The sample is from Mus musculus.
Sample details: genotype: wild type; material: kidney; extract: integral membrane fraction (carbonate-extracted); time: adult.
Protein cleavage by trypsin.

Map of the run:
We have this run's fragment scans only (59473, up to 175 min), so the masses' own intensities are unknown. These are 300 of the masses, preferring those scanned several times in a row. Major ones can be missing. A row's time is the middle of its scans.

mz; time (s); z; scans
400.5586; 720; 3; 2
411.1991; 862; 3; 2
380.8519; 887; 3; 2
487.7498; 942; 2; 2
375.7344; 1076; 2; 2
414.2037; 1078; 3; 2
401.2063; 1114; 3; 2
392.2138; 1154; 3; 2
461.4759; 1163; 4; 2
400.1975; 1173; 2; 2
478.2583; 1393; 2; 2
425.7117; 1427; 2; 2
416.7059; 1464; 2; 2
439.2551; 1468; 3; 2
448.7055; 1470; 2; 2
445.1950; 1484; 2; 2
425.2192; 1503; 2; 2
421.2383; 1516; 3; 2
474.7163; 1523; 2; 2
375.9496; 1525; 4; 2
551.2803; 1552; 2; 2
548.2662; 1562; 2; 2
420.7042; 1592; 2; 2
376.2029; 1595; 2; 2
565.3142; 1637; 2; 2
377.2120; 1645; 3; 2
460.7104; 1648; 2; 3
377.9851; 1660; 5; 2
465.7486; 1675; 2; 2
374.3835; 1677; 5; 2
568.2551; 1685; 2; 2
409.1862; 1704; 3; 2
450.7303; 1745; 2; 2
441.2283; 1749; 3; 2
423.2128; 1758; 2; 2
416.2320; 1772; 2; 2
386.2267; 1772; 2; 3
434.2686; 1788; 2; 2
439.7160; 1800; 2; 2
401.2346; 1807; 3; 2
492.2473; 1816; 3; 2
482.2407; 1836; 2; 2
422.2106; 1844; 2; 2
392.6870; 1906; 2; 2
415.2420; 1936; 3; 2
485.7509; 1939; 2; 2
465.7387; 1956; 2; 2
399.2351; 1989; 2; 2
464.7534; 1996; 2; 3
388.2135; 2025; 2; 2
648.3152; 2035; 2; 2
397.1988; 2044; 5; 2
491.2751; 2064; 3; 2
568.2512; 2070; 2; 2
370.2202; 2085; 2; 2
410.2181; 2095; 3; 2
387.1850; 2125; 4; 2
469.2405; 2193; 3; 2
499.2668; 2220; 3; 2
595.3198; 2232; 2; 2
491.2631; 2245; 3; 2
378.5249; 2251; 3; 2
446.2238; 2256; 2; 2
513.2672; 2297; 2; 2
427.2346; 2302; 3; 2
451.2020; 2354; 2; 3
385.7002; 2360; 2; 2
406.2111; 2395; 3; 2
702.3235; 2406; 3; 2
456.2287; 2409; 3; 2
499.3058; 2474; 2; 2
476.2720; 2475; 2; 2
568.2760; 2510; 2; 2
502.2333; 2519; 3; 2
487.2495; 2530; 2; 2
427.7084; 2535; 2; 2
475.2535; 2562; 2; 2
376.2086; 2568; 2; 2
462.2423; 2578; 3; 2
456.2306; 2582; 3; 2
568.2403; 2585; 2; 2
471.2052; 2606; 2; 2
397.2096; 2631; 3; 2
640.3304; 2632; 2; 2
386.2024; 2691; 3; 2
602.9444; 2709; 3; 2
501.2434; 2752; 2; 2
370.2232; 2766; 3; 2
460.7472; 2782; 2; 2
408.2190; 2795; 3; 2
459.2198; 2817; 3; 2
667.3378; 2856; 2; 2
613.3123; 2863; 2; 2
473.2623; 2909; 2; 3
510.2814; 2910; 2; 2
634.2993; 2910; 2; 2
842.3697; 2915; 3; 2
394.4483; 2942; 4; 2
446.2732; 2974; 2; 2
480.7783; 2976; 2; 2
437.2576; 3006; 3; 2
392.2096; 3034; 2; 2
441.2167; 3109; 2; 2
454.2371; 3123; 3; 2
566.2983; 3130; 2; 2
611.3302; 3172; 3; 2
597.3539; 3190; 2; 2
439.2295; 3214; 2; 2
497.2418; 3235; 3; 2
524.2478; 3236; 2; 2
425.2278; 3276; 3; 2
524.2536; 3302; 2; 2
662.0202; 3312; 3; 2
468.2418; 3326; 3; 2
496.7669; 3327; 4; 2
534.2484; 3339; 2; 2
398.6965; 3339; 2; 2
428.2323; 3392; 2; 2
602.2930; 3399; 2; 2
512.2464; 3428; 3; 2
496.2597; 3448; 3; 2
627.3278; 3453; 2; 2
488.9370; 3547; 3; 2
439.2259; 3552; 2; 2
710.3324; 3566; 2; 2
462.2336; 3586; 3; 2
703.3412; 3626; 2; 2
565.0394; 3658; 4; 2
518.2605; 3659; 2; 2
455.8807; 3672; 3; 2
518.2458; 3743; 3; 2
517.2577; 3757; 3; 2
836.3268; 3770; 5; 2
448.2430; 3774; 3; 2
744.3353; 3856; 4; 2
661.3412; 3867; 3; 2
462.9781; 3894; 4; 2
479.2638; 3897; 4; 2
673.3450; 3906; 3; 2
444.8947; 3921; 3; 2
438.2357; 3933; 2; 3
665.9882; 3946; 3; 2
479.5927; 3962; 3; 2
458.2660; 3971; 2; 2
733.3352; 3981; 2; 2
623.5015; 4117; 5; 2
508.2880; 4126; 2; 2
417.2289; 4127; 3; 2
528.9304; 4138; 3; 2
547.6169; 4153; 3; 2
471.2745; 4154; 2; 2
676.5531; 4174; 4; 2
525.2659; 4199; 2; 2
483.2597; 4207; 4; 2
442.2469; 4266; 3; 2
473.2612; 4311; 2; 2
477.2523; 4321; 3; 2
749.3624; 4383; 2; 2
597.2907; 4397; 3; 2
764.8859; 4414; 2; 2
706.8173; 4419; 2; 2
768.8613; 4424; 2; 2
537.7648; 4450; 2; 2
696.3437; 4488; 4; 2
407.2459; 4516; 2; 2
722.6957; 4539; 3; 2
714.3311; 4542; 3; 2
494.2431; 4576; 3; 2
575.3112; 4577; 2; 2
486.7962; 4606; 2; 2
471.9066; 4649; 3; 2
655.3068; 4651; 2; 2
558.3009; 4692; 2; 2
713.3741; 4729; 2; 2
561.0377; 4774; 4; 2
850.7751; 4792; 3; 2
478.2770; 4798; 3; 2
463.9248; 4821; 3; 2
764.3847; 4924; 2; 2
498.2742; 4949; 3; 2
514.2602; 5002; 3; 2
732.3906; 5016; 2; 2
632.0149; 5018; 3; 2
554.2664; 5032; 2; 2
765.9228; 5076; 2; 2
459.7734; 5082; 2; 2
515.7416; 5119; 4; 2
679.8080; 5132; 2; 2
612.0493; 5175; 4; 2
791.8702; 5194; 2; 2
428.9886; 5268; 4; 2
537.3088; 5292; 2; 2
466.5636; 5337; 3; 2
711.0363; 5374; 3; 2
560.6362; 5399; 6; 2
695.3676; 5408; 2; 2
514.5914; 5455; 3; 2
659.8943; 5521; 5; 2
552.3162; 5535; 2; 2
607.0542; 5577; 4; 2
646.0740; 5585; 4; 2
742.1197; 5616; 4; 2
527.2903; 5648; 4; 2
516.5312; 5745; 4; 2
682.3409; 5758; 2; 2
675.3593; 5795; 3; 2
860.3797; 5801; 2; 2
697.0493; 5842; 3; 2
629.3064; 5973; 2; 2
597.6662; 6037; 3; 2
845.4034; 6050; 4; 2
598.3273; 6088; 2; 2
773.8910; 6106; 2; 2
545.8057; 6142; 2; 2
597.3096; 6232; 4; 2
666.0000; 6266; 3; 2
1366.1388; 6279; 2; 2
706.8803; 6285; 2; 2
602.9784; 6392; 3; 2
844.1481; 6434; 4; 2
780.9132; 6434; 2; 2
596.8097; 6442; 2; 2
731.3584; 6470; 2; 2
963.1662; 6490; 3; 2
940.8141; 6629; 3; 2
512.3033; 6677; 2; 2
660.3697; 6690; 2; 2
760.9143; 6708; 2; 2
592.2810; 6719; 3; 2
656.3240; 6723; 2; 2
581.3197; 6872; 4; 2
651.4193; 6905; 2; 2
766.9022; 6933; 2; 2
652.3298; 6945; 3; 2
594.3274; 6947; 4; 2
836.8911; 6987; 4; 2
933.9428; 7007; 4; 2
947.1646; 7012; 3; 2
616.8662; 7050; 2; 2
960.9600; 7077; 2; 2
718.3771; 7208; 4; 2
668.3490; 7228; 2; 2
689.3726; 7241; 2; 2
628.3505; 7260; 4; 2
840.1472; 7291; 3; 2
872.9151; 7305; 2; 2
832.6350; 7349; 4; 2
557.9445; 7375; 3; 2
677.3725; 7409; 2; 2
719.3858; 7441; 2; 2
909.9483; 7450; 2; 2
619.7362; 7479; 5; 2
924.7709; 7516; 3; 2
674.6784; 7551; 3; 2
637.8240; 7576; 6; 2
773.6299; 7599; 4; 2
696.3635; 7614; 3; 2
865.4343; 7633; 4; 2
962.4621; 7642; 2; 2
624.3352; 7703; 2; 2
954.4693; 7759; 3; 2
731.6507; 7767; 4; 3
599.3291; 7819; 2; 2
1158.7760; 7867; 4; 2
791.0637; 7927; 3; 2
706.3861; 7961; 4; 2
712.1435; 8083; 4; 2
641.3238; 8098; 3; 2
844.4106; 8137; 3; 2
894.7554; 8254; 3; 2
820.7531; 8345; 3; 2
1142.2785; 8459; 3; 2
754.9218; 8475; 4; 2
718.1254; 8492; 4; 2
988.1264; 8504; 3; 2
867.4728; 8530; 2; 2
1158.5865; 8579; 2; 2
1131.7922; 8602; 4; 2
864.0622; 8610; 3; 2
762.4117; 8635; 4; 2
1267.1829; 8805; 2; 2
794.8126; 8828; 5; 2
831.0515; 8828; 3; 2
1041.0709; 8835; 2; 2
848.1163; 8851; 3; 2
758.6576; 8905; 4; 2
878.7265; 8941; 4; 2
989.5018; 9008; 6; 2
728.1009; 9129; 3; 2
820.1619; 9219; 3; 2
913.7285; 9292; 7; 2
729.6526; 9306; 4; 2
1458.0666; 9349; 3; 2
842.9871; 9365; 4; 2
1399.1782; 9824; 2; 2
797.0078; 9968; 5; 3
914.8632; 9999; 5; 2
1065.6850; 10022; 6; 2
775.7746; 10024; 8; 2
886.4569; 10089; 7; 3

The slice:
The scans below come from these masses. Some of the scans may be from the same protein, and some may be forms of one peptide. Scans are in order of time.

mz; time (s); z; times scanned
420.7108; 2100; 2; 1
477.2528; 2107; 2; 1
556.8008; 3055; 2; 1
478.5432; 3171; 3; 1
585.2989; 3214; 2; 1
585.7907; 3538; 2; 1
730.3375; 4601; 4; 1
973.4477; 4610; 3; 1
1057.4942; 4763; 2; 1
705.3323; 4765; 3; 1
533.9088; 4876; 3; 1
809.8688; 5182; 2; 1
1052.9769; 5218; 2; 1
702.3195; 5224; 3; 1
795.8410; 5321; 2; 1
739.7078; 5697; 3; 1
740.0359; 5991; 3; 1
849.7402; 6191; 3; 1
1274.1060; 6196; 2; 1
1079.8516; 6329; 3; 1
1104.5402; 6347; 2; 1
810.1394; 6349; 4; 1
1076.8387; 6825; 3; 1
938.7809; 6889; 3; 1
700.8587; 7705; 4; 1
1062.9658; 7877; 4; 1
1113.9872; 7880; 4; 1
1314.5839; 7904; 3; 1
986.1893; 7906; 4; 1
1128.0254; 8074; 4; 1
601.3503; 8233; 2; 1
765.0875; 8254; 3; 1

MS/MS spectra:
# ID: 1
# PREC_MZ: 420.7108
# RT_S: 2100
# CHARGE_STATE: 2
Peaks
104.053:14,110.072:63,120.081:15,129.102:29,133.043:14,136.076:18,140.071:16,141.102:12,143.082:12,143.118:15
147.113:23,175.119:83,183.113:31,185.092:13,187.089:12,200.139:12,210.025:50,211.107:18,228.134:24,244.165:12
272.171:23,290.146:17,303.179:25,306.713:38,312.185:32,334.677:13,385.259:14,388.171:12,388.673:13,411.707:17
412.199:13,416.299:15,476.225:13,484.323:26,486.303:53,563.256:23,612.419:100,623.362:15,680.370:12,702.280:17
Match: C(+57.02)GHTLPR 0.99
Peak labels: 175.119 y1, 272.171 y2, 385.259 y3, 486.303 y4, 623.362 y5, 312.185 y5^2+, 303.179 y5-H2O^2+, 133.043 a1, 411.707 parent-H2O^2+, 412.199 parent-NH3^2+, 110.072 imm H

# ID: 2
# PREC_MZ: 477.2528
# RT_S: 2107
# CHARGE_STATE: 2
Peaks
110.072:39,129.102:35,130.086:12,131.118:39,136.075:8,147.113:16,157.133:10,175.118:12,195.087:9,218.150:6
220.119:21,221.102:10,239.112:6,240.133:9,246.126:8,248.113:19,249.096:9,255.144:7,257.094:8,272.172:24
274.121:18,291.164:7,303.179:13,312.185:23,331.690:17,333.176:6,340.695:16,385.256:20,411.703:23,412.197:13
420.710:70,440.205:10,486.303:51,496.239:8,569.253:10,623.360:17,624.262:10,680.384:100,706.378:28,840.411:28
Compared with scan 1, the neutral mass is about 113.08 Da heavier. Recurring here: that scan's y1, y2, y3, y4, y5 and y5^2+.
Match: LC(+57.02)GHTLPR 0.99
Peak labels: 175.118 y1, 272.172 y2, 385.256 y3, 486.303 y4, 623.360 y5, 312.185 y5^2+, 680.384 y6, 340.695 y6^2+, 840.411 y7, 420.710 y7^2+, 274.121 b2, 569.253 b5, 255.144 y2-NH3, 303.179 y5-H2O^2+, 331.690 y6-H2O^2+, 411.703 y7-H2O^2+, 412.197 y7-NH3^2+, 246.126 a2, 195.087 internal GH, 221.102 internal HT-H2O, 239.112 internal HT, 110.072 imm H

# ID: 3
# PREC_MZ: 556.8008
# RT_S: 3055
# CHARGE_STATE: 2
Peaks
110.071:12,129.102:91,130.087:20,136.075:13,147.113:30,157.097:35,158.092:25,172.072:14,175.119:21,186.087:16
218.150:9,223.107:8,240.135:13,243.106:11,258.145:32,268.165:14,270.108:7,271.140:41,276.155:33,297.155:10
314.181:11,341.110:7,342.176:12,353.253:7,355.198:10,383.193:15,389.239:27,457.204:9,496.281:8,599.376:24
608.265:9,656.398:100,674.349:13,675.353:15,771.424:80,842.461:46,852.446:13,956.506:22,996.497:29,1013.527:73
Match: VGNADGPLIEK 0.99
Peak labels: 147.113 y1, 276.155 y2, 389.239 y3, 599.376 y5, 656.398 y6, 771.424 y7, 842.461 y8, 956.506 y9, 1013.527 y10, 157.097 b2, 271.140 b3, 342.176 b4, 457.204 b5, 130.087 y1-NH3, 258.145 y2-H2O, 996.497 y10-NH3, 129.102 a2, 314.181 a4, 158.092 internal NA-CO, 172.072 internal GN, 186.087 internal NA, 268.165 internal GPL, 270.108 internal DGP, 383.193 internal DGPL

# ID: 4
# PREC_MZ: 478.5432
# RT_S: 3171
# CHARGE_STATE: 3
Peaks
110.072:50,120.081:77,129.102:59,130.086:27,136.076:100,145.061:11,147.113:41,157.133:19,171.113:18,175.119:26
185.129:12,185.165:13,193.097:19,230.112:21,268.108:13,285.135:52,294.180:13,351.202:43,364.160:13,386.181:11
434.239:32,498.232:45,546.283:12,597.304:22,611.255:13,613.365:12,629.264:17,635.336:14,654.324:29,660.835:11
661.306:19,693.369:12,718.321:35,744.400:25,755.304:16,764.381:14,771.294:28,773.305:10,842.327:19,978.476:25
Match: FHTEGGSGYM(+15.99)GFK 0.99
Peak labels: 147.113 y1, 294.180 y2, 351.202 y3, 498.232 y4, 661.306 y5, 718.321 y6, 285.135 b2, 386.181 b3, 629.264 b6, 129.102 y1-H2O, 130.086 y1-NH3, 434.239 y4-CH4SO, 597.304 y5-CH4SO, 654.324 y6-CH4SO, 611.255 b6-H2O, 755.304 b8-H2O, 145.061 internal GS, 110.072 imm H, 120.081 imm F, 136.076 imm Y

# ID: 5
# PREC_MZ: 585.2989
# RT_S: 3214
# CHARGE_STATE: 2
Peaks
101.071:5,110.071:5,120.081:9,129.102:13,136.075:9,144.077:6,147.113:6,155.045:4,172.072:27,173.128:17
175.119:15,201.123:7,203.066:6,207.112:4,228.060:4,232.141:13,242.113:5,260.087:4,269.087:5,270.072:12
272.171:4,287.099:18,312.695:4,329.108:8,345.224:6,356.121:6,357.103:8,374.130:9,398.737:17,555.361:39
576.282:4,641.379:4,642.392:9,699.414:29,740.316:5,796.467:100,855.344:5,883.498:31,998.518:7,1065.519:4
Match: NGDSPGSPIIGR 0.99
Peak labels: 175.119 y1, 232.141 y2, 345.224 y3, 555.361 y5, 642.392 y6, 699.414 y7, 796.467 y8, 398.737 y8^2+, 883.498 y9, 998.518 y10, 172.072 b2, 287.099 b3, 374.130 b4, 312.695 y6-H2O^2+, 155.045 b2-NH3, 269.087 b3-H2O, 270.072 b3-NH3, 356.121 b4-H2O, 357.103 b4-NH3, 144.077 a2, 203.066 internal DS, 242.113 internal SPG, 260.087 internal GDS

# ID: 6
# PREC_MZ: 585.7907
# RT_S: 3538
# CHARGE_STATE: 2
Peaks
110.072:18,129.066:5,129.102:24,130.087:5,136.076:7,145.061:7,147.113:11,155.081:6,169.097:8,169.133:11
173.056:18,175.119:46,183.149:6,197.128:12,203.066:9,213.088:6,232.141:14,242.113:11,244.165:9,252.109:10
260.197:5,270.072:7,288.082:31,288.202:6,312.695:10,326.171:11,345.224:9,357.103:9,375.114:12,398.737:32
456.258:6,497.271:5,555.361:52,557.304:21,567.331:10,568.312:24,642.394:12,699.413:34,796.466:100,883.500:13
Relative to scan 5, this peptide measures about 0.98 Da heavier. The peaks in common include scan 5's y2, y3, y5, y6, y7, y8, y8^2+ and y9. Shifted by that mass: that scan's b2 to 173.056, b3 to 288.082, b4 to 375.114.
Match: N(+0.98)GDSPGSPIIGR 0.98
Peak labels: 175.119 y1, 232.141 y2, 345.224 y3, 555.361 y5, 642.394 y6, 699.413 y7, 796.466 y8, 398.737 y8^2+, 883.500 y9, 173.056 b2, 288.082 b3, 375.114 b4, 312.695 y6-H2O^2+, 270.072 b3-H2O, 357.103 b4-H2O, 145.061 a2, 155.081 internal PG, 203.066 internal DS, 242.113 internal SPG

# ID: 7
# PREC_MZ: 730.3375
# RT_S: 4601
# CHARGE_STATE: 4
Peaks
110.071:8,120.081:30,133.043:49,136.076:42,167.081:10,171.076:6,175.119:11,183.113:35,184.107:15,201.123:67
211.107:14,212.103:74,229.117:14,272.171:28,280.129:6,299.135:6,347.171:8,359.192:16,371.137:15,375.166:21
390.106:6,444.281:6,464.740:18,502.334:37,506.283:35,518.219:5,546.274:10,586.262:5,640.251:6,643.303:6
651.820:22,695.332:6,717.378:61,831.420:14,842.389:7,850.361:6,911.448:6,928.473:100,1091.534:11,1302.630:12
Match: EVC(+57.02)GGDLHGPTGTFTSPNYPNPNPHPR 0.90
Peak labels: 175.119 y1, 272.171 y2, 506.283 y4, 717.378 y6, 359.192 y6^2+, 831.420 y7, 928.473 y8, 464.740 y8^2+, 1091.534 y9, 546.274 y9^2+, 1302.630 y11, 651.820 y11^2+, 695.332 y12^2+, 229.117 b2, 911.448 y8-NH3, 643.303 y11-NH3^2+, 211.107 b2-H2O, 371.137 b3-H2O, 201.123 a2, 184.107 internal PN-CO, 212.103 internal PN, 299.135 internal SPN, 375.166 internal PNY, 390.106 internal C(+57.02)GGD, 586.262 internal PNYPN, 110.071 imm H, 120.081 imm F, 133.043 imm C(cam), 136.076 imm Y

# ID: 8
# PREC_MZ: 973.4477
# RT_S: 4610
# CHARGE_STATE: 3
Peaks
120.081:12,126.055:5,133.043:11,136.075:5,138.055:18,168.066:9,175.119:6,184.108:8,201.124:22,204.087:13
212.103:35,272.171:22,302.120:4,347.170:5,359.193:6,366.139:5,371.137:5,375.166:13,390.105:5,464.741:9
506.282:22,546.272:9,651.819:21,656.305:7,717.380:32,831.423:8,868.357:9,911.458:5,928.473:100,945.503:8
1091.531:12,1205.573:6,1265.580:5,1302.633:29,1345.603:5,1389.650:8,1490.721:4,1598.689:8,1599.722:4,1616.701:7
Same neutral mass as scan 7, at another charge and at about the same time. The peaks in common include scan 7's y6^2+, y7, y8, y8^2+, y9, y9^2+, y11 and y11^2+.
Match: EVC(+57.02)GGDLHGPTGTFTSPNYPNPNPHPR 0.99
Peak labels: 175.119 y1, 272.171 y2, 506.282 y4, 717.380 y6, 359.193 y6^2+, 831.423 y7, 928.473 y8, 464.741 y8^2+, 1091.531 y9, 546.272 y9^2+, 1205.573 y10, 1302.633 y11, 651.819 y11^2+, 1389.650 y12, 1490.721 y13, 1345.603 y25^2+, 868.357 b8, 1616.701 b16, 371.137 b3-H2O, 1598.689 b16-H2O, 201.124 a2, 184.108 internal PN-CO, 212.103 internal PN, 375.166 internal PNY, 390.105 internal C(+57.02)GGD, 120.081 imm F, 133.043 imm C(cam), 136.075 imm Y

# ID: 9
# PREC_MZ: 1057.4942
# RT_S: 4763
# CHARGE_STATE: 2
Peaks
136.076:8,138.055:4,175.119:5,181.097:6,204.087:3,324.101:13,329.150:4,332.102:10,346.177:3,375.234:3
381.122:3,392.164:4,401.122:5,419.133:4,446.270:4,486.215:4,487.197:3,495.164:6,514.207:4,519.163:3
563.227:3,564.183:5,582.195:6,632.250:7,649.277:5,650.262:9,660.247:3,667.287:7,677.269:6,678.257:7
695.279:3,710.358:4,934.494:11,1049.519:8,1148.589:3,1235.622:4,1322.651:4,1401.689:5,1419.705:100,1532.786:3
Match: YC(+57.02)GNSIPSSVDTSSNVASIR 0.99
Peak labels: 175.119 y1, 375.234 y3, 446.270 y4, 934.494 y9, 1049.519 y10, 1148.589 y11, 1235.622 y12, 1322.651 y13, 1419.705 y14, 710.358 y14^2+, 1532.786 y15, 324.101 b2, 381.122 b3, 495.164 b4, 582.195 b5, 695.279 b6, 1401.689 y14-H2O, 564.183 b5-H2O, 677.269 b6-H2O, 678.257 b6-NH3, 667.287 a6, 332.102 internal C(+57.02)GN, 419.133 internal C(+57.02)GNS, 486.215 internal PSSVD, 136.076 imm Y

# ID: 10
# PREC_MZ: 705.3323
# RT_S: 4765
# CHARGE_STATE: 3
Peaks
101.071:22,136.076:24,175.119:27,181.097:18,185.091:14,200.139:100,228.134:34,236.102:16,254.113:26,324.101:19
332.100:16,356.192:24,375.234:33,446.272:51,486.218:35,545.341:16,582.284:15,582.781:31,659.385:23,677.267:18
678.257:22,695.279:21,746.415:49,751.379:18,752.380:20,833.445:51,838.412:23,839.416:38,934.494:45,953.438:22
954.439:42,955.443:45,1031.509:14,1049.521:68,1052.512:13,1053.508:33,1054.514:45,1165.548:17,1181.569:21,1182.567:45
Same neutral mass as scan 9, at another charge and at about the same time. Recurring here: that scan's b2, b6, y1, y3, y4, y9 and y10.
Match: YC(+57.02)GNSIPSSVDTSSNVASIR 0.99
Peak labels: 175.119 y1, 375.234 y3, 446.272 y4, 545.341 y5, 659.385 y6, 746.415 y7, 833.445 y8, 934.494 y9, 1049.521 y10, 324.101 b2, 695.279 b6, 1031.509 y10-H2O, 677.267 b6-H2O, 678.257 b6-NH3, 332.100 internal C(+57.02)GN, 486.218 internal PSSVD, 136.076 imm Y

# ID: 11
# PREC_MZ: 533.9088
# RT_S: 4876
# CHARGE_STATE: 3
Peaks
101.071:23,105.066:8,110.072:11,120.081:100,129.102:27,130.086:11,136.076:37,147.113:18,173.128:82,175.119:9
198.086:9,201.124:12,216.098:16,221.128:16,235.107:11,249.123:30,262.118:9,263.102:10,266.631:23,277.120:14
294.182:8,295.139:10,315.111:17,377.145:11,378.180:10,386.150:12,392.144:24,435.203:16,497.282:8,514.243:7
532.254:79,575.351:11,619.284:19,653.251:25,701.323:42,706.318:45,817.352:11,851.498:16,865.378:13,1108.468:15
Match: FEDFNLQSSPGC(+57.02)AK 0.99
Peak labels: 147.113 y1, 378.180 y3, 435.203 y4, 532.254 y5, 266.631 y5^2+, 619.284 y6, 706.318 y7, 277.120 b2, 392.144 b3, 653.251 b5, 129.102 y1-H2O, 130.086 y1-NH3, 201.124 y2-NH3, 817.352 y8-NH3, 249.123 a2, 198.086 internal QS-H2O, 216.098 internal QS, 235.107 internal DF-CO, 262.118 internal FN, 263.102 internal DF, 315.111 internal PGC(+57.02), 377.145 internal DFN, 386.150 internal PGC(+57.02)A, 101.071 imm Q, 120.081 imm F

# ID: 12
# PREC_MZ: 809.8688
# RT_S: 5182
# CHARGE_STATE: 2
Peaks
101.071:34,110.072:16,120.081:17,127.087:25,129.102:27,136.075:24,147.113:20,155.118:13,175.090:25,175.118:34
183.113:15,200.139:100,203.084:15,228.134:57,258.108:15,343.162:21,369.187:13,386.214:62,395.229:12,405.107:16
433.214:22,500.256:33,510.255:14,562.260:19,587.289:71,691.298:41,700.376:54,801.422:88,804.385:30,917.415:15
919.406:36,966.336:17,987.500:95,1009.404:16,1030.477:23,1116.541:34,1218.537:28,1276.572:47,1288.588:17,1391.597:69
Match: NLDC(+57.02)EWTLSNPNR 0.99
Peak labels: 175.118 y1, 386.214 y3, 500.256 y4, 587.289 y5, 700.376 y6, 801.422 y7, 987.500 y8, 1116.541 y9, 1276.572 y10, 1391.597 y11, 228.134 b2, 343.162 b3, 369.187 y3-NH3, 200.139 a2, 405.107 internal DC(+57.02)E

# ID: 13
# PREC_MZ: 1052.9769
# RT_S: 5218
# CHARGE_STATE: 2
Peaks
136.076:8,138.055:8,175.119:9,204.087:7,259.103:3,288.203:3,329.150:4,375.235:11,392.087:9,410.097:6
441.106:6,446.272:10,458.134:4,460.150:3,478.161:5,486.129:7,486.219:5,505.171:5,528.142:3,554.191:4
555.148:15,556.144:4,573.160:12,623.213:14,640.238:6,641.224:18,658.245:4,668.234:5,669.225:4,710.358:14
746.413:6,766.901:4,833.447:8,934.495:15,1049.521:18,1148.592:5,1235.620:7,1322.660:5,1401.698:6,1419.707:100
Against scan 9, the neutral mass is about 9.03 Da lighter. Shared peaks include that scan's y4, y9, y10, y11, y12, y13, y14 and y14^2+. Moved by the same mass: scan 9's b4 to 486.129, b5 to 573.160.
Match: YC(+47.98)GNSIPSSVDTSSNVASIR 0.85
Peak labels: 175.119 y1, 288.203 y2, 375.235 y3, 446.272 y4, 746.413 y7, 833.447 y8, 934.495 y9, 1049.521 y10, 1148.592 y11, 1235.620 y12, 1322.660 y13, 1419.707 y14, 710.358 y14^2+, 766.901 y15^2+, 486.129 b4, 573.160 b5, 1401.698 y14-H2O, 555.148 b5-H2O, 668.234 b6-H2O, 669.225 b6-NH3, 458.134 a4, 259.103 internal GNS, 410.097 internal C(+47.98)GNS, 486.219 internal PSSVD, 136.076 imm Y

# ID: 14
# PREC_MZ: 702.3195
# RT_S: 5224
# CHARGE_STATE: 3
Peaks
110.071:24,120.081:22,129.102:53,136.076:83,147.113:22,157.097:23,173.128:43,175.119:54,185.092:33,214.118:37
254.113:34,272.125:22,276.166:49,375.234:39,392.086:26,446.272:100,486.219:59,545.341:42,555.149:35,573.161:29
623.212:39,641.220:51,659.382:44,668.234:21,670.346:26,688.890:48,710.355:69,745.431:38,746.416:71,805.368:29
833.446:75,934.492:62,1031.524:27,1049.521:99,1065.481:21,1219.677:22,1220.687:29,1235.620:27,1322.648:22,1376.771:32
The same neutral mass as scan 13, in a different charge state and at about the same time. The peaks in common include scan 13's y4, y7, y8, y9, y10, y12, y13 and y14^2+.
Match: YC(+47.98)GNSIPSSVDTSSNVASIR 0.85
Peak labels: 175.119 y1, 375.234 y3, 446.272 y4, 545.341 y5, 659.382 y6, 746.416 y7, 833.446 y8, 934.492 y9, 1049.521 y10, 1235.620 y12, 1322.648 y13, 710.355 y14^2+, 573.161 b5, 555.149 b5-H2O, 668.234 b6-H2O, 157.097 internal PS-CO, 185.092 internal PS, 214.118 internal NV, 254.113 internal PSS-H2O, 272.125 internal PSS, 486.219 internal PSSVD, 136.076 imm Y

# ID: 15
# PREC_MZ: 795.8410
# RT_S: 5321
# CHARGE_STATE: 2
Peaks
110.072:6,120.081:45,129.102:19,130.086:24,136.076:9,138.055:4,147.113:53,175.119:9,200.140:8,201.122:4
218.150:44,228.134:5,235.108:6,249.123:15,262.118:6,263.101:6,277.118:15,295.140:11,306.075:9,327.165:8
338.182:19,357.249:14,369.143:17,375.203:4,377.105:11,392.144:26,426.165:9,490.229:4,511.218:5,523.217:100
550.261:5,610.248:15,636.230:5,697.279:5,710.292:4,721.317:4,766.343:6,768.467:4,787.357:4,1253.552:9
Against scan 11, this peptide measures about 9.04 Da lighter. The peaks in common include that scan's b2, b3 and y1. Shifted by that mass: scan 11's y3 to 369.143, y4 to 426.165, y5 to 523.217, y6 to 610.248, y7 to 697.279.
Match: FEDFNLQSSPGC(+47.98)AK 0.90
Peak labels: 147.113 y1, 218.150 y2, 369.143 y3, 426.165 y4, 523.217 y5, 610.248 y6, 697.279 y7, 277.118 b2, 392.144 b3, 766.343 b6, 129.102 y1-H2O, 130.086 y1-NH3, 200.140 y2-H2O, 201.122 y2-NH3, 636.230 b5-NH3, 249.123 a2, 228.134 internal NL, 235.108 internal DF-CO, 262.118 internal FN, 263.101 internal DF, 306.075 internal PGC(+47.98), 375.203 internal FNL, 490.229 internal DFNL, 120.081 imm F

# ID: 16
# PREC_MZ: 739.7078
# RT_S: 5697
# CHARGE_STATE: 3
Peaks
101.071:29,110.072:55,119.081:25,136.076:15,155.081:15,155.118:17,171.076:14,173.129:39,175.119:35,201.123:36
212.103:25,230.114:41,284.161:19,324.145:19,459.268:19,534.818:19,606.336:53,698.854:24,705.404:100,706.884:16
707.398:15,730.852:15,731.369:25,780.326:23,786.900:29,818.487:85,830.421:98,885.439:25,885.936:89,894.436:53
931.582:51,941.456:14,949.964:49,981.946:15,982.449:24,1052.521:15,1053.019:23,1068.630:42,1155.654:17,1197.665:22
Match: LSTQQSC(+57.02)NTEHLIVFNGIR 0.99
Peak labels: 175.119 y1, 459.268 y4, 606.336 y5, 705.404 y6, 818.487 y7, 931.582 y8, 1068.630 y9, 534.818 y9^2+, 1197.665 y10, 706.884 y12^2+, 786.900 y13^2+, 830.421 y14^2+, 894.436 y15^2+, 1052.521 y18^2+, 201.123 b2, 885.439 y15-H2O^2+, 885.936 y15-NH3^2+, 949.964 y16-NH3^2+, 284.161 b3-H2O, 173.129 a2, 212.103 internal TQ-H2O, 230.114 internal TQ, 101.071 imm Q, 110.072 imm H, 1053.019 y18^2+ iso1

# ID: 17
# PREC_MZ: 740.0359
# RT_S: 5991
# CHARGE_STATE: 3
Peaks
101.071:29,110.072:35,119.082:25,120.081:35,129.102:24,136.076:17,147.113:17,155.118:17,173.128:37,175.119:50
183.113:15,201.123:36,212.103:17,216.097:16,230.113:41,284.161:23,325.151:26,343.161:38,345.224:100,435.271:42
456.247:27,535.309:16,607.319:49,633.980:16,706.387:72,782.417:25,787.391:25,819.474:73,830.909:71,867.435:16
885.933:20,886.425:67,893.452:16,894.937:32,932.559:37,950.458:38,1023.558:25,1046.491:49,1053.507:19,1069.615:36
Relative to scan 16, this peptide measures about 0.98 Da heavier. Shared peaks include that scan's b2 and y1. Moved by the same mass: that scan's y5 to 607.319, y6 to 706.387, y7 to 819.474, y8 to 932.559, y9 to 1069.615.
Match: LSTQQSC(+57.02)NTEHLIVFN(+0.98)GIR 0.98
Peak labels: 175.119 y1, 345.224 y3, 607.319 y5, 706.387 y6, 819.474 y7, 932.559 y8, 1069.615 y9, 535.309 y9^2+, 787.391 y13^2+, 830.909 y14^2+, 894.937 y15^2+, 201.123 b2, 885.933 y15-H2O^2+, 886.425 y15-NH3^2+, 950.458 y16-NH3^2+, 183.113 b2-H2O, 284.161 b3-H2O, 173.128 a2, 212.103 internal TQ-H2O, 216.097 internal QS, 230.113 internal TQ, 101.071 imm Q, 110.072 imm H, 120.081 imm F

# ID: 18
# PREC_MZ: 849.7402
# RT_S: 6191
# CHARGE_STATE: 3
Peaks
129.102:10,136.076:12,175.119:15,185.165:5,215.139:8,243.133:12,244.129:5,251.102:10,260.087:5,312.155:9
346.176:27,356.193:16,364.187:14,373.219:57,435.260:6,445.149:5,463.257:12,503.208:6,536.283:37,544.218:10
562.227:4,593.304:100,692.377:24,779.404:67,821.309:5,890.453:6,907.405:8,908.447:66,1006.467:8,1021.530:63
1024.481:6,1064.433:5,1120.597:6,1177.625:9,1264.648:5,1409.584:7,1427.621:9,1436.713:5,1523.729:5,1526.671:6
Match: YSIVSC(+57.02)GGTVSGDSGVIESVGYPTR 0.99
Peak labels: 175.119 y1, 373.219 y3, 536.283 y4, 593.304 y5, 692.377 y6, 779.404 y7, 908.447 y8, 1021.530 y9, 1120.597 y10, 1177.625 y11, 1264.648 y12, 1436.713 y14, 1523.729 y15, 251.102 b2, 364.187 b3, 463.257 b4, 1024.481 b10, 1427.621 b15, 1526.671 b16, 356.193 y3-NH3, 346.176 b3-H2O, 907.405 b9-H2O, 1006.467 b10-H2O, 1409.584 b15-H2O, 435.260 a4, 215.139 internal IE-CO, 243.133 internal IE, 244.129 internal VSG, 260.087 internal SGD, 136.076 imm Y

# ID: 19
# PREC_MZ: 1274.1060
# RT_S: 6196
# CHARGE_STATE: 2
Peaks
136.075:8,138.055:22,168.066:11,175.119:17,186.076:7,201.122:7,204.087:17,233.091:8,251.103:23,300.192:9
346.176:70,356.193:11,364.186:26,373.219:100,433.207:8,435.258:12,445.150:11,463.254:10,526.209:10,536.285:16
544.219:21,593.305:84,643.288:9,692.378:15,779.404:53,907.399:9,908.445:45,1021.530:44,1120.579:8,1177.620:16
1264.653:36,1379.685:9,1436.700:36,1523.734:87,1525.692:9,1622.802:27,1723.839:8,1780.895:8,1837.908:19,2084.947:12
The same neutral mass as scan 18, in a different charge state and at about the same time. The peaks in common include scan 18's y6, y7, y8, y9, y11, y12, y14 and y15.
Match: YSIVSC(+57.02)GGTVSGDSGVIESVGYPTR 0.99
Peak labels: 175.119 y1, 373.219 y3, 536.285 y4, 593.305 y5, 692.378 y6, 779.404 y7, 908.445 y8, 1021.530 y9, 1177.620 y11, 1264.653 y12, 1379.685 y13, 1436.700 y14, 1523.734 y15, 1622.802 y16, 1723.839 y17, 1837.908 y19, 2084.947 y21, 251.103 b2, 364.186 b3, 463.254 b4, 356.193 y3-NH3, 233.091 b2-H2O, 346.176 b3-H2O, 907.399 b9-H2O, 435.258 a4, 201.122 internal SI, 300.192 internal SIV, 136.075 imm Y

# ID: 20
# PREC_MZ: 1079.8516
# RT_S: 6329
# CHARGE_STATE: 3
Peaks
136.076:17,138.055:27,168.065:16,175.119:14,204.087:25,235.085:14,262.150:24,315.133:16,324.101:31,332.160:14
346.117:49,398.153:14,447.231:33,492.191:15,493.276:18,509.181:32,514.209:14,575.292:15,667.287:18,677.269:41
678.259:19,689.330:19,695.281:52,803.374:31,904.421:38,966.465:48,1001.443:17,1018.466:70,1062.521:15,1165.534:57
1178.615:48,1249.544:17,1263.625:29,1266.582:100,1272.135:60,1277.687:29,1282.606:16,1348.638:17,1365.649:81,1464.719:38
Match: YC(+57.02)GQSVPGPIQSGSNQLVVTFNTNNQGQSR 0.99
Peak labels: 175.119 y1, 262.150 y2, 447.231 y4, 575.292 y5, 689.330 y6, 803.374 y7, 904.421 y8, 1018.466 y9, 1165.534 y10, 1266.582 y11, 1365.649 y12, 1464.719 y13, 1272.135 y24^2+, 324.101 b2, 509.181 b4, 695.281 b6, 1001.443 y9-NH3, 1249.544 y11-NH3, 1263.625 y24-NH3^2+, 677.269 b6-H2O, 678.259 b6-NH3, 667.287 a6, 346.117 internal C(+57.02)GQ, 493.276 internal PGPIQ, 136.076 imm Y

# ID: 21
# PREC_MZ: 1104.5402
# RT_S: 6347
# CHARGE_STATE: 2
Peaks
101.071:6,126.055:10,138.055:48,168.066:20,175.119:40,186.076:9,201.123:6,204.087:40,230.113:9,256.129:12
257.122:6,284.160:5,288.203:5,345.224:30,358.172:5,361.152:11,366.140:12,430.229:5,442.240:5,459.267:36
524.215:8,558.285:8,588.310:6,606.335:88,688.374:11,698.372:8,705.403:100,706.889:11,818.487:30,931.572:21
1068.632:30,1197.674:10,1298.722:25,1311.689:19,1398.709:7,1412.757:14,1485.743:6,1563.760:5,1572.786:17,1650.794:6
Against scan 16, this peptide measures about 9.04 Da lighter. Recurring here: scan 16's y4, y5, y6, y7, y8, y9, y10 and y12^2+.
Match: LSTQQSC(+47.98)NTEHLIVFNGIR 0.90
Peak labels: 175.119 y1, 288.203 y2, 345.224 y3, 459.267 y4, 606.335 y5, 705.403 y6, 818.487 y7, 931.572 y8, 1068.632 y9, 1197.674 y10, 1298.722 y11, 1412.757 y12, 706.889 y12^2+, 1563.760 y13, 1650.794 y14, 201.123 b2, 430.229 b4, 558.285 b5, 442.240 y4-NH3, 688.374 y6-NH3, 698.372 y12-NH3^2+, 284.160 b3-H2O, 230.113 internal TQ, 257.122 internal QQ, 358.172 internal TQQ, 101.071 imm Q

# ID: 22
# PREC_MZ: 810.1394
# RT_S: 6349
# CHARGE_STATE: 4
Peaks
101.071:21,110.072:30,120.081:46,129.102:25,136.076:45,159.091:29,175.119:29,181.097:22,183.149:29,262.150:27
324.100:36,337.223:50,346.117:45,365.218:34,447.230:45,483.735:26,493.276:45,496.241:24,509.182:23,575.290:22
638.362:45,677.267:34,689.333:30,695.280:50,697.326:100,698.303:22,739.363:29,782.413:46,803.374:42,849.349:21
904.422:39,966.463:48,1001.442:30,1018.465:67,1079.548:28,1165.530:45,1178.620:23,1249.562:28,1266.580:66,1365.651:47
The same neutral mass as scan 20, at another charge and at about the same time. Shared peaks include that scan's y5, y6, y7, y8, y9, y10, y11 and y12.
Match: YC(+57.02)GQSVPGPIQSGSNQLVVTFNTNNQGQSR 0.99
Peak labels: 175.119 y1, 262.150 y2, 447.230 y4, 575.290 y5, 689.333 y6, 803.374 y7, 904.422 y8, 1018.465 y9, 1165.530 y10, 1266.580 y11, 1365.651 y12, 324.100 b2, 509.182 b4, 695.280 b6, 849.349 b8, 1001.442 y9-NH3, 1249.562 y11-NH3, 677.267 b6-H2O, 346.117 internal C(+57.02)GQ, 365.218 internal PGPI, 493.276 internal PGPIQ, 101.071 imm Q, 120.081 imm F, 136.076 imm Y

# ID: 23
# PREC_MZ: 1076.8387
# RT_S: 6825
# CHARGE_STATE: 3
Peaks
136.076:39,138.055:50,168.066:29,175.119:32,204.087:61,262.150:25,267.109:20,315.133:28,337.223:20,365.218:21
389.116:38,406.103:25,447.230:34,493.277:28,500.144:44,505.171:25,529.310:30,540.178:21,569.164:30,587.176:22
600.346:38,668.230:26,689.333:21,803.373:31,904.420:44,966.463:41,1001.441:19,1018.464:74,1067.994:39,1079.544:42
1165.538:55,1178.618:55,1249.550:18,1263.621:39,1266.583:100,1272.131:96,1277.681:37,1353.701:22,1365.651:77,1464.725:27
Match: YC(+47.98)GQSVPGPIQSGSNQLVVTFNTNNQGQSR 0.35
Peak labels: 175.119 y1, 262.150 y2, 447.230 y4, 689.333 y6, 803.373 y7, 904.420 y8, 1018.464 y9, 1165.538 y10, 1266.583 y11, 1365.651 y12, 1464.725 y13, 1272.131 y24^2+, 500.144 b4, 587.176 b5, 1001.441 y9-NH3, 1249.550 y11-NH3, 1263.621 y24-NH3^2+, 569.164 b5-H2O, 668.230 b6-H2O, 365.218 internal PGPI, 493.277 internal PGPIQ, 136.076 imm Y

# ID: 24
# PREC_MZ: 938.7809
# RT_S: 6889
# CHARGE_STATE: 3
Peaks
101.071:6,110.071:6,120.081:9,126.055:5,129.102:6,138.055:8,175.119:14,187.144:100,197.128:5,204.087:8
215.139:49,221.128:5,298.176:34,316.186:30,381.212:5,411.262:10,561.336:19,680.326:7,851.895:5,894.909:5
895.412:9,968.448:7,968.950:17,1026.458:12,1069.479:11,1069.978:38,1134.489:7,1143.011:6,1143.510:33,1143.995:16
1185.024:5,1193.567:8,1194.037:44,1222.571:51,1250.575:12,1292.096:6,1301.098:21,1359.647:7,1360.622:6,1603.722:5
Match: TITLTFSDFSVENHPTC(+57.02)TSDSVTVR 0.99
Peak labels: 175.119 y1, 561.336 y5, 1222.571 y11, 1359.647 y12, 680.326 y12^2+, 894.909 y16^2+, 968.448 y17^2+, 1069.479 y19^2+, 1143.011 y20^2+, 215.139 b2, 316.186 b3, 1069.978 b19^2+, 1134.489 y20-NH3^2+, 1185.024 y21-NH3^2+, 1292.096 y23-NH3^2+, 197.128 b2-H2O, 298.176 b3-H2O, 411.262 b4-H2O, 187.144 a2, 110.071 imm H, 120.081 imm F, 895.412 y16^2+ iso1, 968.950 y17^2+ iso1

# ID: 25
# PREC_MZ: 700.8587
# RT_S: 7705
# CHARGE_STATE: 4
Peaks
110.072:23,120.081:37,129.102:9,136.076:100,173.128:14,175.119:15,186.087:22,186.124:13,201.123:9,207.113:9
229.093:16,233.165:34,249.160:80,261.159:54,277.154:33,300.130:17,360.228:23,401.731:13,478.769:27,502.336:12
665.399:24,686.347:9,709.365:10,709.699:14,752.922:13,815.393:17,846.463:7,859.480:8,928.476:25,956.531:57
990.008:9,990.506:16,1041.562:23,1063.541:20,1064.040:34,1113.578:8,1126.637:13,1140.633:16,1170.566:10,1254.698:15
Match: LYANNVFC(+57.02)QWHIQGLPGHYLTIR 0.99
Peak labels: 175.119 y1, 502.336 y4, 665.399 y5, 401.731 y6^2+, 859.480 y7, 956.531 y8, 478.769 y8^2+, 1126.637 y10, 1254.698 y11, 752.922 y13^2+, 990.008 y16^2+, 1063.541 y17^2+, 709.365 y17^3+, 277.154 b2, 186.124 y3-H2O^2+, 249.160 a2, 186.087 internal AN, 229.093 internal NN, 300.130 internal ANN, 110.072 imm H, 120.081 imm F, 136.076 imm Y, 709.699 y17^3+ iso1, 990.506 y16^2+ iso1, 1064.040 y17^2+ iso1
Further peaks fit a co-eluting peptide: LFVLLEYNYVK [z=2] - 261.159 b2, 360.228 b3, 686.347 y5, 815.393 y6, 928.476 y7, 1041.562 y8, 1140.633 y9

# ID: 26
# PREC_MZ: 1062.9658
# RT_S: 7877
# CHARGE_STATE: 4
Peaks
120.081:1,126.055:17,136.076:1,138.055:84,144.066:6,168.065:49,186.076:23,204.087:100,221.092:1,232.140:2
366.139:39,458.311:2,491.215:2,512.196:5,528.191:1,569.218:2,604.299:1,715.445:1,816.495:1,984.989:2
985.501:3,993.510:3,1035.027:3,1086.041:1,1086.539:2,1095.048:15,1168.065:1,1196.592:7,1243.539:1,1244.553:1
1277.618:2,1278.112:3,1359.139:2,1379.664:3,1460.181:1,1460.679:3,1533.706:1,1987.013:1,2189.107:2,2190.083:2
Match: DFVEIWENHTSGILLGR carrying about 2263 Da of N-glycan of unsettled composition 0.90
Peak labels: 232.140 y2, 458.311 y4, 715.445 y7, 816.495 y8, 491.215 b4, 604.299 b5, 138.055 HexNAc fragment oxonium, 144.066 HexNAc fragment oxonium, 168.065 HexNAc-2H2O oxonium, 186.076 HexNAc-H2O oxonium, 204.087 HexNAc oxonium, 366.139 HexHexNAc oxonium, 512.196 HexHexNAcFuc oxonium, 528.191 Hex2HexNAc oxonium, 993.510 Y0^2+, 1095.048 Y1^2+, 1196.592 Y2^2+, 1277.618 Y3^2+, 2189.107 Y1, 120.081 imm F, 1278.112 Y3^2+ iso1

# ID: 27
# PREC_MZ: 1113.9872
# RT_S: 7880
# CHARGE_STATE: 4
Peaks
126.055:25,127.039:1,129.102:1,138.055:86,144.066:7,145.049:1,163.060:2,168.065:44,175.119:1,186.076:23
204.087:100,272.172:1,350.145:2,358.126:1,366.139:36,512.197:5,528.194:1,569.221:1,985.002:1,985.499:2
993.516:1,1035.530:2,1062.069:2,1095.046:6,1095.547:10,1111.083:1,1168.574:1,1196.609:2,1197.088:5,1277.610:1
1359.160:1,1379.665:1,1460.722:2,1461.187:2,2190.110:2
Match: unassigned

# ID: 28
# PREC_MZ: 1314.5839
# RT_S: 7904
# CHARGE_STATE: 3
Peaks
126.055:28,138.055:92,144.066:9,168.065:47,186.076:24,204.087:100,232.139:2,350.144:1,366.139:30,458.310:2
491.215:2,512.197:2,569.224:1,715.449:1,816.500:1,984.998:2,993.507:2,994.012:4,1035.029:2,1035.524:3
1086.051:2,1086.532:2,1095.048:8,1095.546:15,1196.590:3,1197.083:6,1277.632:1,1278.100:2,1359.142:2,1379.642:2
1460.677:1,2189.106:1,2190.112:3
Match: DFVEIWENHTSGILLGR with an N-glycan of about 1956 Da, composition not settled 0.90
Peak labels: 232.139 y2, 458.310 y4, 715.449 y7, 816.500 y8, 491.215 b4, 138.055 HexNAc fragment oxonium, 144.066 HexNAc fragment oxonium, 168.065 HexNAc-2H2O oxonium, 186.076 HexNAc-H2O oxonium, 204.087 HexNAc oxonium, 366.139 HexHexNAc oxonium, 512.197 HexHexNAcFuc oxonium, 993.507 Y0^2+, 1095.048 Y1^2+, 1196.590 Y2^2+, 2189.106 Y1, 994.012 Y0^2+ iso1, 1095.546 Y1^2+ iso1, 1197.083 Y2^2+ iso1

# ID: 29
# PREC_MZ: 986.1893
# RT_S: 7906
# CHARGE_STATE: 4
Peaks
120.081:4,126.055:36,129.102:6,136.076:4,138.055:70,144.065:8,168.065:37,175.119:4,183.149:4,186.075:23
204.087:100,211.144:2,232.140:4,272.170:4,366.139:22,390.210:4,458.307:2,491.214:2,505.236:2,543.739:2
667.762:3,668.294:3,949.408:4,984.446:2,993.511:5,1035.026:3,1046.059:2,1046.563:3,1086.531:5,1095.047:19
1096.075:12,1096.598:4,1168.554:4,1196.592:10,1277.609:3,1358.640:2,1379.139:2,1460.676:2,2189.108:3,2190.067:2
Match: DFVEIWENHTSGILLGR carrying about 1956 Da of N-glycan of unsettled composition 0.90
Peak labels: 175.119 y1, 232.140 y2, 458.307 y4, 491.214 b4, 138.055 HexNAc fragment oxonium, 144.065 HexNAc fragment oxonium, 168.065 HexNAc-2H2O oxonium, 186.075 HexNAc-H2O oxonium, 204.087 HexNAc oxonium, 366.139 HexHexNAc oxonium, 993.511 Y0^2+, 1095.047 Y1^2+, 1196.592 Y2^2+, 1277.609 Y3^2+, 1358.640 Y4^2+, 2189.108 Y1, 120.081 imm F

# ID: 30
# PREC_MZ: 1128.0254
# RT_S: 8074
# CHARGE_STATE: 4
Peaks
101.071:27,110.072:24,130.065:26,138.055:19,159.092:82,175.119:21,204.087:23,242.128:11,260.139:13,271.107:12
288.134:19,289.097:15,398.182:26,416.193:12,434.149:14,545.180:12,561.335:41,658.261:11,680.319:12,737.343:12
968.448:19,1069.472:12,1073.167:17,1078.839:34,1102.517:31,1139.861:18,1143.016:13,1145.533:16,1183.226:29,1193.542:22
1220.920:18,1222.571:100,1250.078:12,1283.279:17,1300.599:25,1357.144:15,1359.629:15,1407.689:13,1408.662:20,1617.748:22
Against scan 24, this peptide measures about 1694.75 Da heavier. Shared peaks include that scan's y1, y5, y11, y12, y12^2+, y17^2+, y19^2+ and y20^2+.
Match: WTQC(+57.02)SWLLEAPEGHTITLTFSDFSVENHPTC(+57.02)TSDSVTVR 0.99
Peak labels: 175.119 y1, 561.335 y5, 1222.571 y11, 1359.629 y12, 680.319 y12^2+, 737.343 y13^2+, 968.448 y17^2+, 1069.472 y19^2+, 1143.016 y20^2+, 1193.542 y21^2+, 1250.078 y22^2+, 1300.599 y23^2+, 1357.144 y24^2+, 1617.748 y29^2+, 1078.839 y29^3+, 1102.517 y30^3+, 1145.533 y31^3+, 1183.226 y32^3+, 1220.920 y33^3+, 288.134 b2, 416.193 b3, 398.182 b3-H2O, 260.139 a2, 289.097 internal QC(+57.02), 434.149 internal C(+57.02)SW, 101.071 imm Q, 110.072 imm H, 159.092 imm W

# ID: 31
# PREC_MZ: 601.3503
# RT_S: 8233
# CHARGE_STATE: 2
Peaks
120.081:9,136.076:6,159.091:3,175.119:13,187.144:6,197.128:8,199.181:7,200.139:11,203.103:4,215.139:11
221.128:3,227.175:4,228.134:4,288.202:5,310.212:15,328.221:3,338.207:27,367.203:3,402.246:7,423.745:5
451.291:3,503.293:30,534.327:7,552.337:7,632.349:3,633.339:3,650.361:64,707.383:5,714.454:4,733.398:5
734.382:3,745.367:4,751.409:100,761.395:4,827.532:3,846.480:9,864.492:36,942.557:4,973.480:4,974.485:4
Match: (-17.03)-QIILTFTNLR 0.99
Peak labels: 175.119 y1, 288.202 y2, 402.246 y3, 503.293 y4, 650.361 y5, 751.409 y6, 864.492 y7, 338.207 b3, 451.291 b4, 552.337 b5, 632.349 y5-H2O, 633.339 y5-NH3, 733.398 y6-H2O, 734.382 y6-NH3, 367.203 y6-H2O^2+, 846.480 y7-H2O, 423.745 y7-H2O^2+, 534.327 b5-H2O, 197.128 a2, 310.212 a3, 187.144 internal LT-CO, 199.181 internal II-CO, 200.139 internal NL-CO, 215.139 internal LT, 227.175 internal II, 228.134 internal NL, 328.221 internal ILT, 120.081 imm F

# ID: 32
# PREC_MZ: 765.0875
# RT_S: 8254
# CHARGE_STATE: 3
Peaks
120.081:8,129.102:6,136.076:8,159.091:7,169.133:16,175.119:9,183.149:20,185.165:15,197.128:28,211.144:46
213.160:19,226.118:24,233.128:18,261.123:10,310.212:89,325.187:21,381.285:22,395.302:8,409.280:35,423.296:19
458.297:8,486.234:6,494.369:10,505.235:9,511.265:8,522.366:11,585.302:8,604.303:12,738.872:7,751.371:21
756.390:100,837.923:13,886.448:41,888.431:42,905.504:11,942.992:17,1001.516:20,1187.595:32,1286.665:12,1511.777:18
Match: VPLVIPYPQVWIHFVSNER 0.99
Peak labels: 175.119 y1, 505.235 y4, 604.303 y5, 751.371 y6, 888.431 y7, 1001.516 y8, 1187.595 y9, 1286.665 y10, 1511.777 y12, 756.390 y12^2+, 837.923 y13^2+, 886.448 y14^2+, 942.992 y15^2+, 197.128 b2, 310.212 b3, 409.280 b4, 522.366 b5, 169.133 a2, 381.285 a4, 494.369 a5, 183.149 internal PL-CO, 185.165 internal LV-CO, 211.144 internal PL, 213.160 internal LV, 226.118 internal PQ, 233.128 internal PY-CO, 261.123 internal PY, 325.187 internal PQV, 423.296 internal PLVI, 486.234 internal PYPQ, 511.265 internal PQVW, 585.302 internal PYPQV, 120.081 imm F, 136.076 imm Y, 159.091 imm W

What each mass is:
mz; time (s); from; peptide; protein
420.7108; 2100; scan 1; C(+57.02)GHTLPR; Cubn
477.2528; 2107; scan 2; LC(+57.02)GHTLPR; Cubn
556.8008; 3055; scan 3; VGNADGPLIEK; Cubn
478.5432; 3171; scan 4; FHTEGGSGYM(+15.99)GFK; Cubn
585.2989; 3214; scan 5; NGDSPGSPIIGR; Cubn
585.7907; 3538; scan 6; N(+0.98)GDSPGSPIIGR; Cubn
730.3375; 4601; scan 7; EVC(+57.02)GGDLHGPTGTFTSPNYPNPNPHPR; Cubn
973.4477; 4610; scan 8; EVC(+57.02)GGDLHGPTGTFTSPNYPNPNPHPR; Cubn
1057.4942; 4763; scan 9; YC(+57.02)GNSIPSSVDTSSNVASIR; Cubn
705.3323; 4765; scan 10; YC(+57.02)GNSIPSSVDTSSNVASIR; Cubn
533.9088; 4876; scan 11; FEDFNLQSSPGC(+57.02)AK; Cubn
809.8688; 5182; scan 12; NLDC(+57.02)EWTLSNPNR; Cubn
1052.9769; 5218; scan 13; YC(+47.98)GNSIPSSVDTSSNVASIR; Cubn
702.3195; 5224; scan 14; YC(+47.98)GNSIPSSVDTSSNVASIR; Cubn
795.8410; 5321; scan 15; FEDFNLQSSPGC(+47.98)AK; Cubn
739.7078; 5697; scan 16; LSTQQSC(+57.02)NTEHLIVFNGIR; Cubn
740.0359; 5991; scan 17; LSTQQSC(+57.02)NTEHLIVFN(+0.98)GIR; Cubn
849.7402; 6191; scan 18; YSIVSC(+57.02)GGTVSGDSGVIESVGYPTR; Cubn
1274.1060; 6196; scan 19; YSIVSC(+57.02)GGTVSGDSGVIESVGYPTR; Cubn
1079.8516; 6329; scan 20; YC(+57.02)GQSVPGPIQSGSNQLVVTFNTNNQGQSR; Cubn
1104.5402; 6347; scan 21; LSTQQSC(+47.98)NTEHLIVFNGIR; Cubn
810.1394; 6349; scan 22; YC(+57.02)GQSVPGPIQSGSNQLVVTFNTNNQGQSR; Cubn
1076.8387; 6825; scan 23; YC(+47.98)GQSVPGPIQSGSNQLVVTFNTNNQGQSR (only a guess); Cubn, if the peptide is right
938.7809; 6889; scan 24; TITLTFSDFSVENHPTC(+57.02)TSDSVTVR; Cubn
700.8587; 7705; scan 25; LYANNVFC(+57.02)QWHIQGLPGHYLTIR; Cubn
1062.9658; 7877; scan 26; DFVEIWENHTSGILLGR carrying about 2263 Da of N-glycan of unsettled composition; Cubn
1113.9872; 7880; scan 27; unlabelled; -
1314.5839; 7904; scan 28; DFVEIWENHTSGILLGR plus an N-glycan near 1956 Da; its composition is open; Cubn
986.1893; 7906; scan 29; DFVEIWENHTSGILLGR plus an N-glycan near 1956 Da; its composition is open; Cubn
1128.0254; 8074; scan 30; WTQC(+57.02)SWLLEAPEGHTITLTFSDFSVENHPTC(+57.02)TSDSVTVR; Cubn
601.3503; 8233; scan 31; (-17.03)-QIILTFTNLR; Cubn
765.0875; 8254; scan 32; VPLVIPYPQVWIHFVSNER; Cubn

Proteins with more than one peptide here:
- Scans 1, 2, 3, 4, 5, 6, 7, 8, 9, 10, 11, 12, 13, 14, 15, 16, 17, 18, 19, 20, 21, 22, 24, 25, 26, 28, 29, 30, 31 and 32: 18 peptides of Cubilin (Cubn, Q9JLB4). These scans cover residues 2296-2303, 2316-2328, 2331-2429, 2450-2476, 2489-2517, 2596-2608, 2637-2647, 2656-2674 and 2712-2792 of its 3623 residues. Scan 23 may belong here too.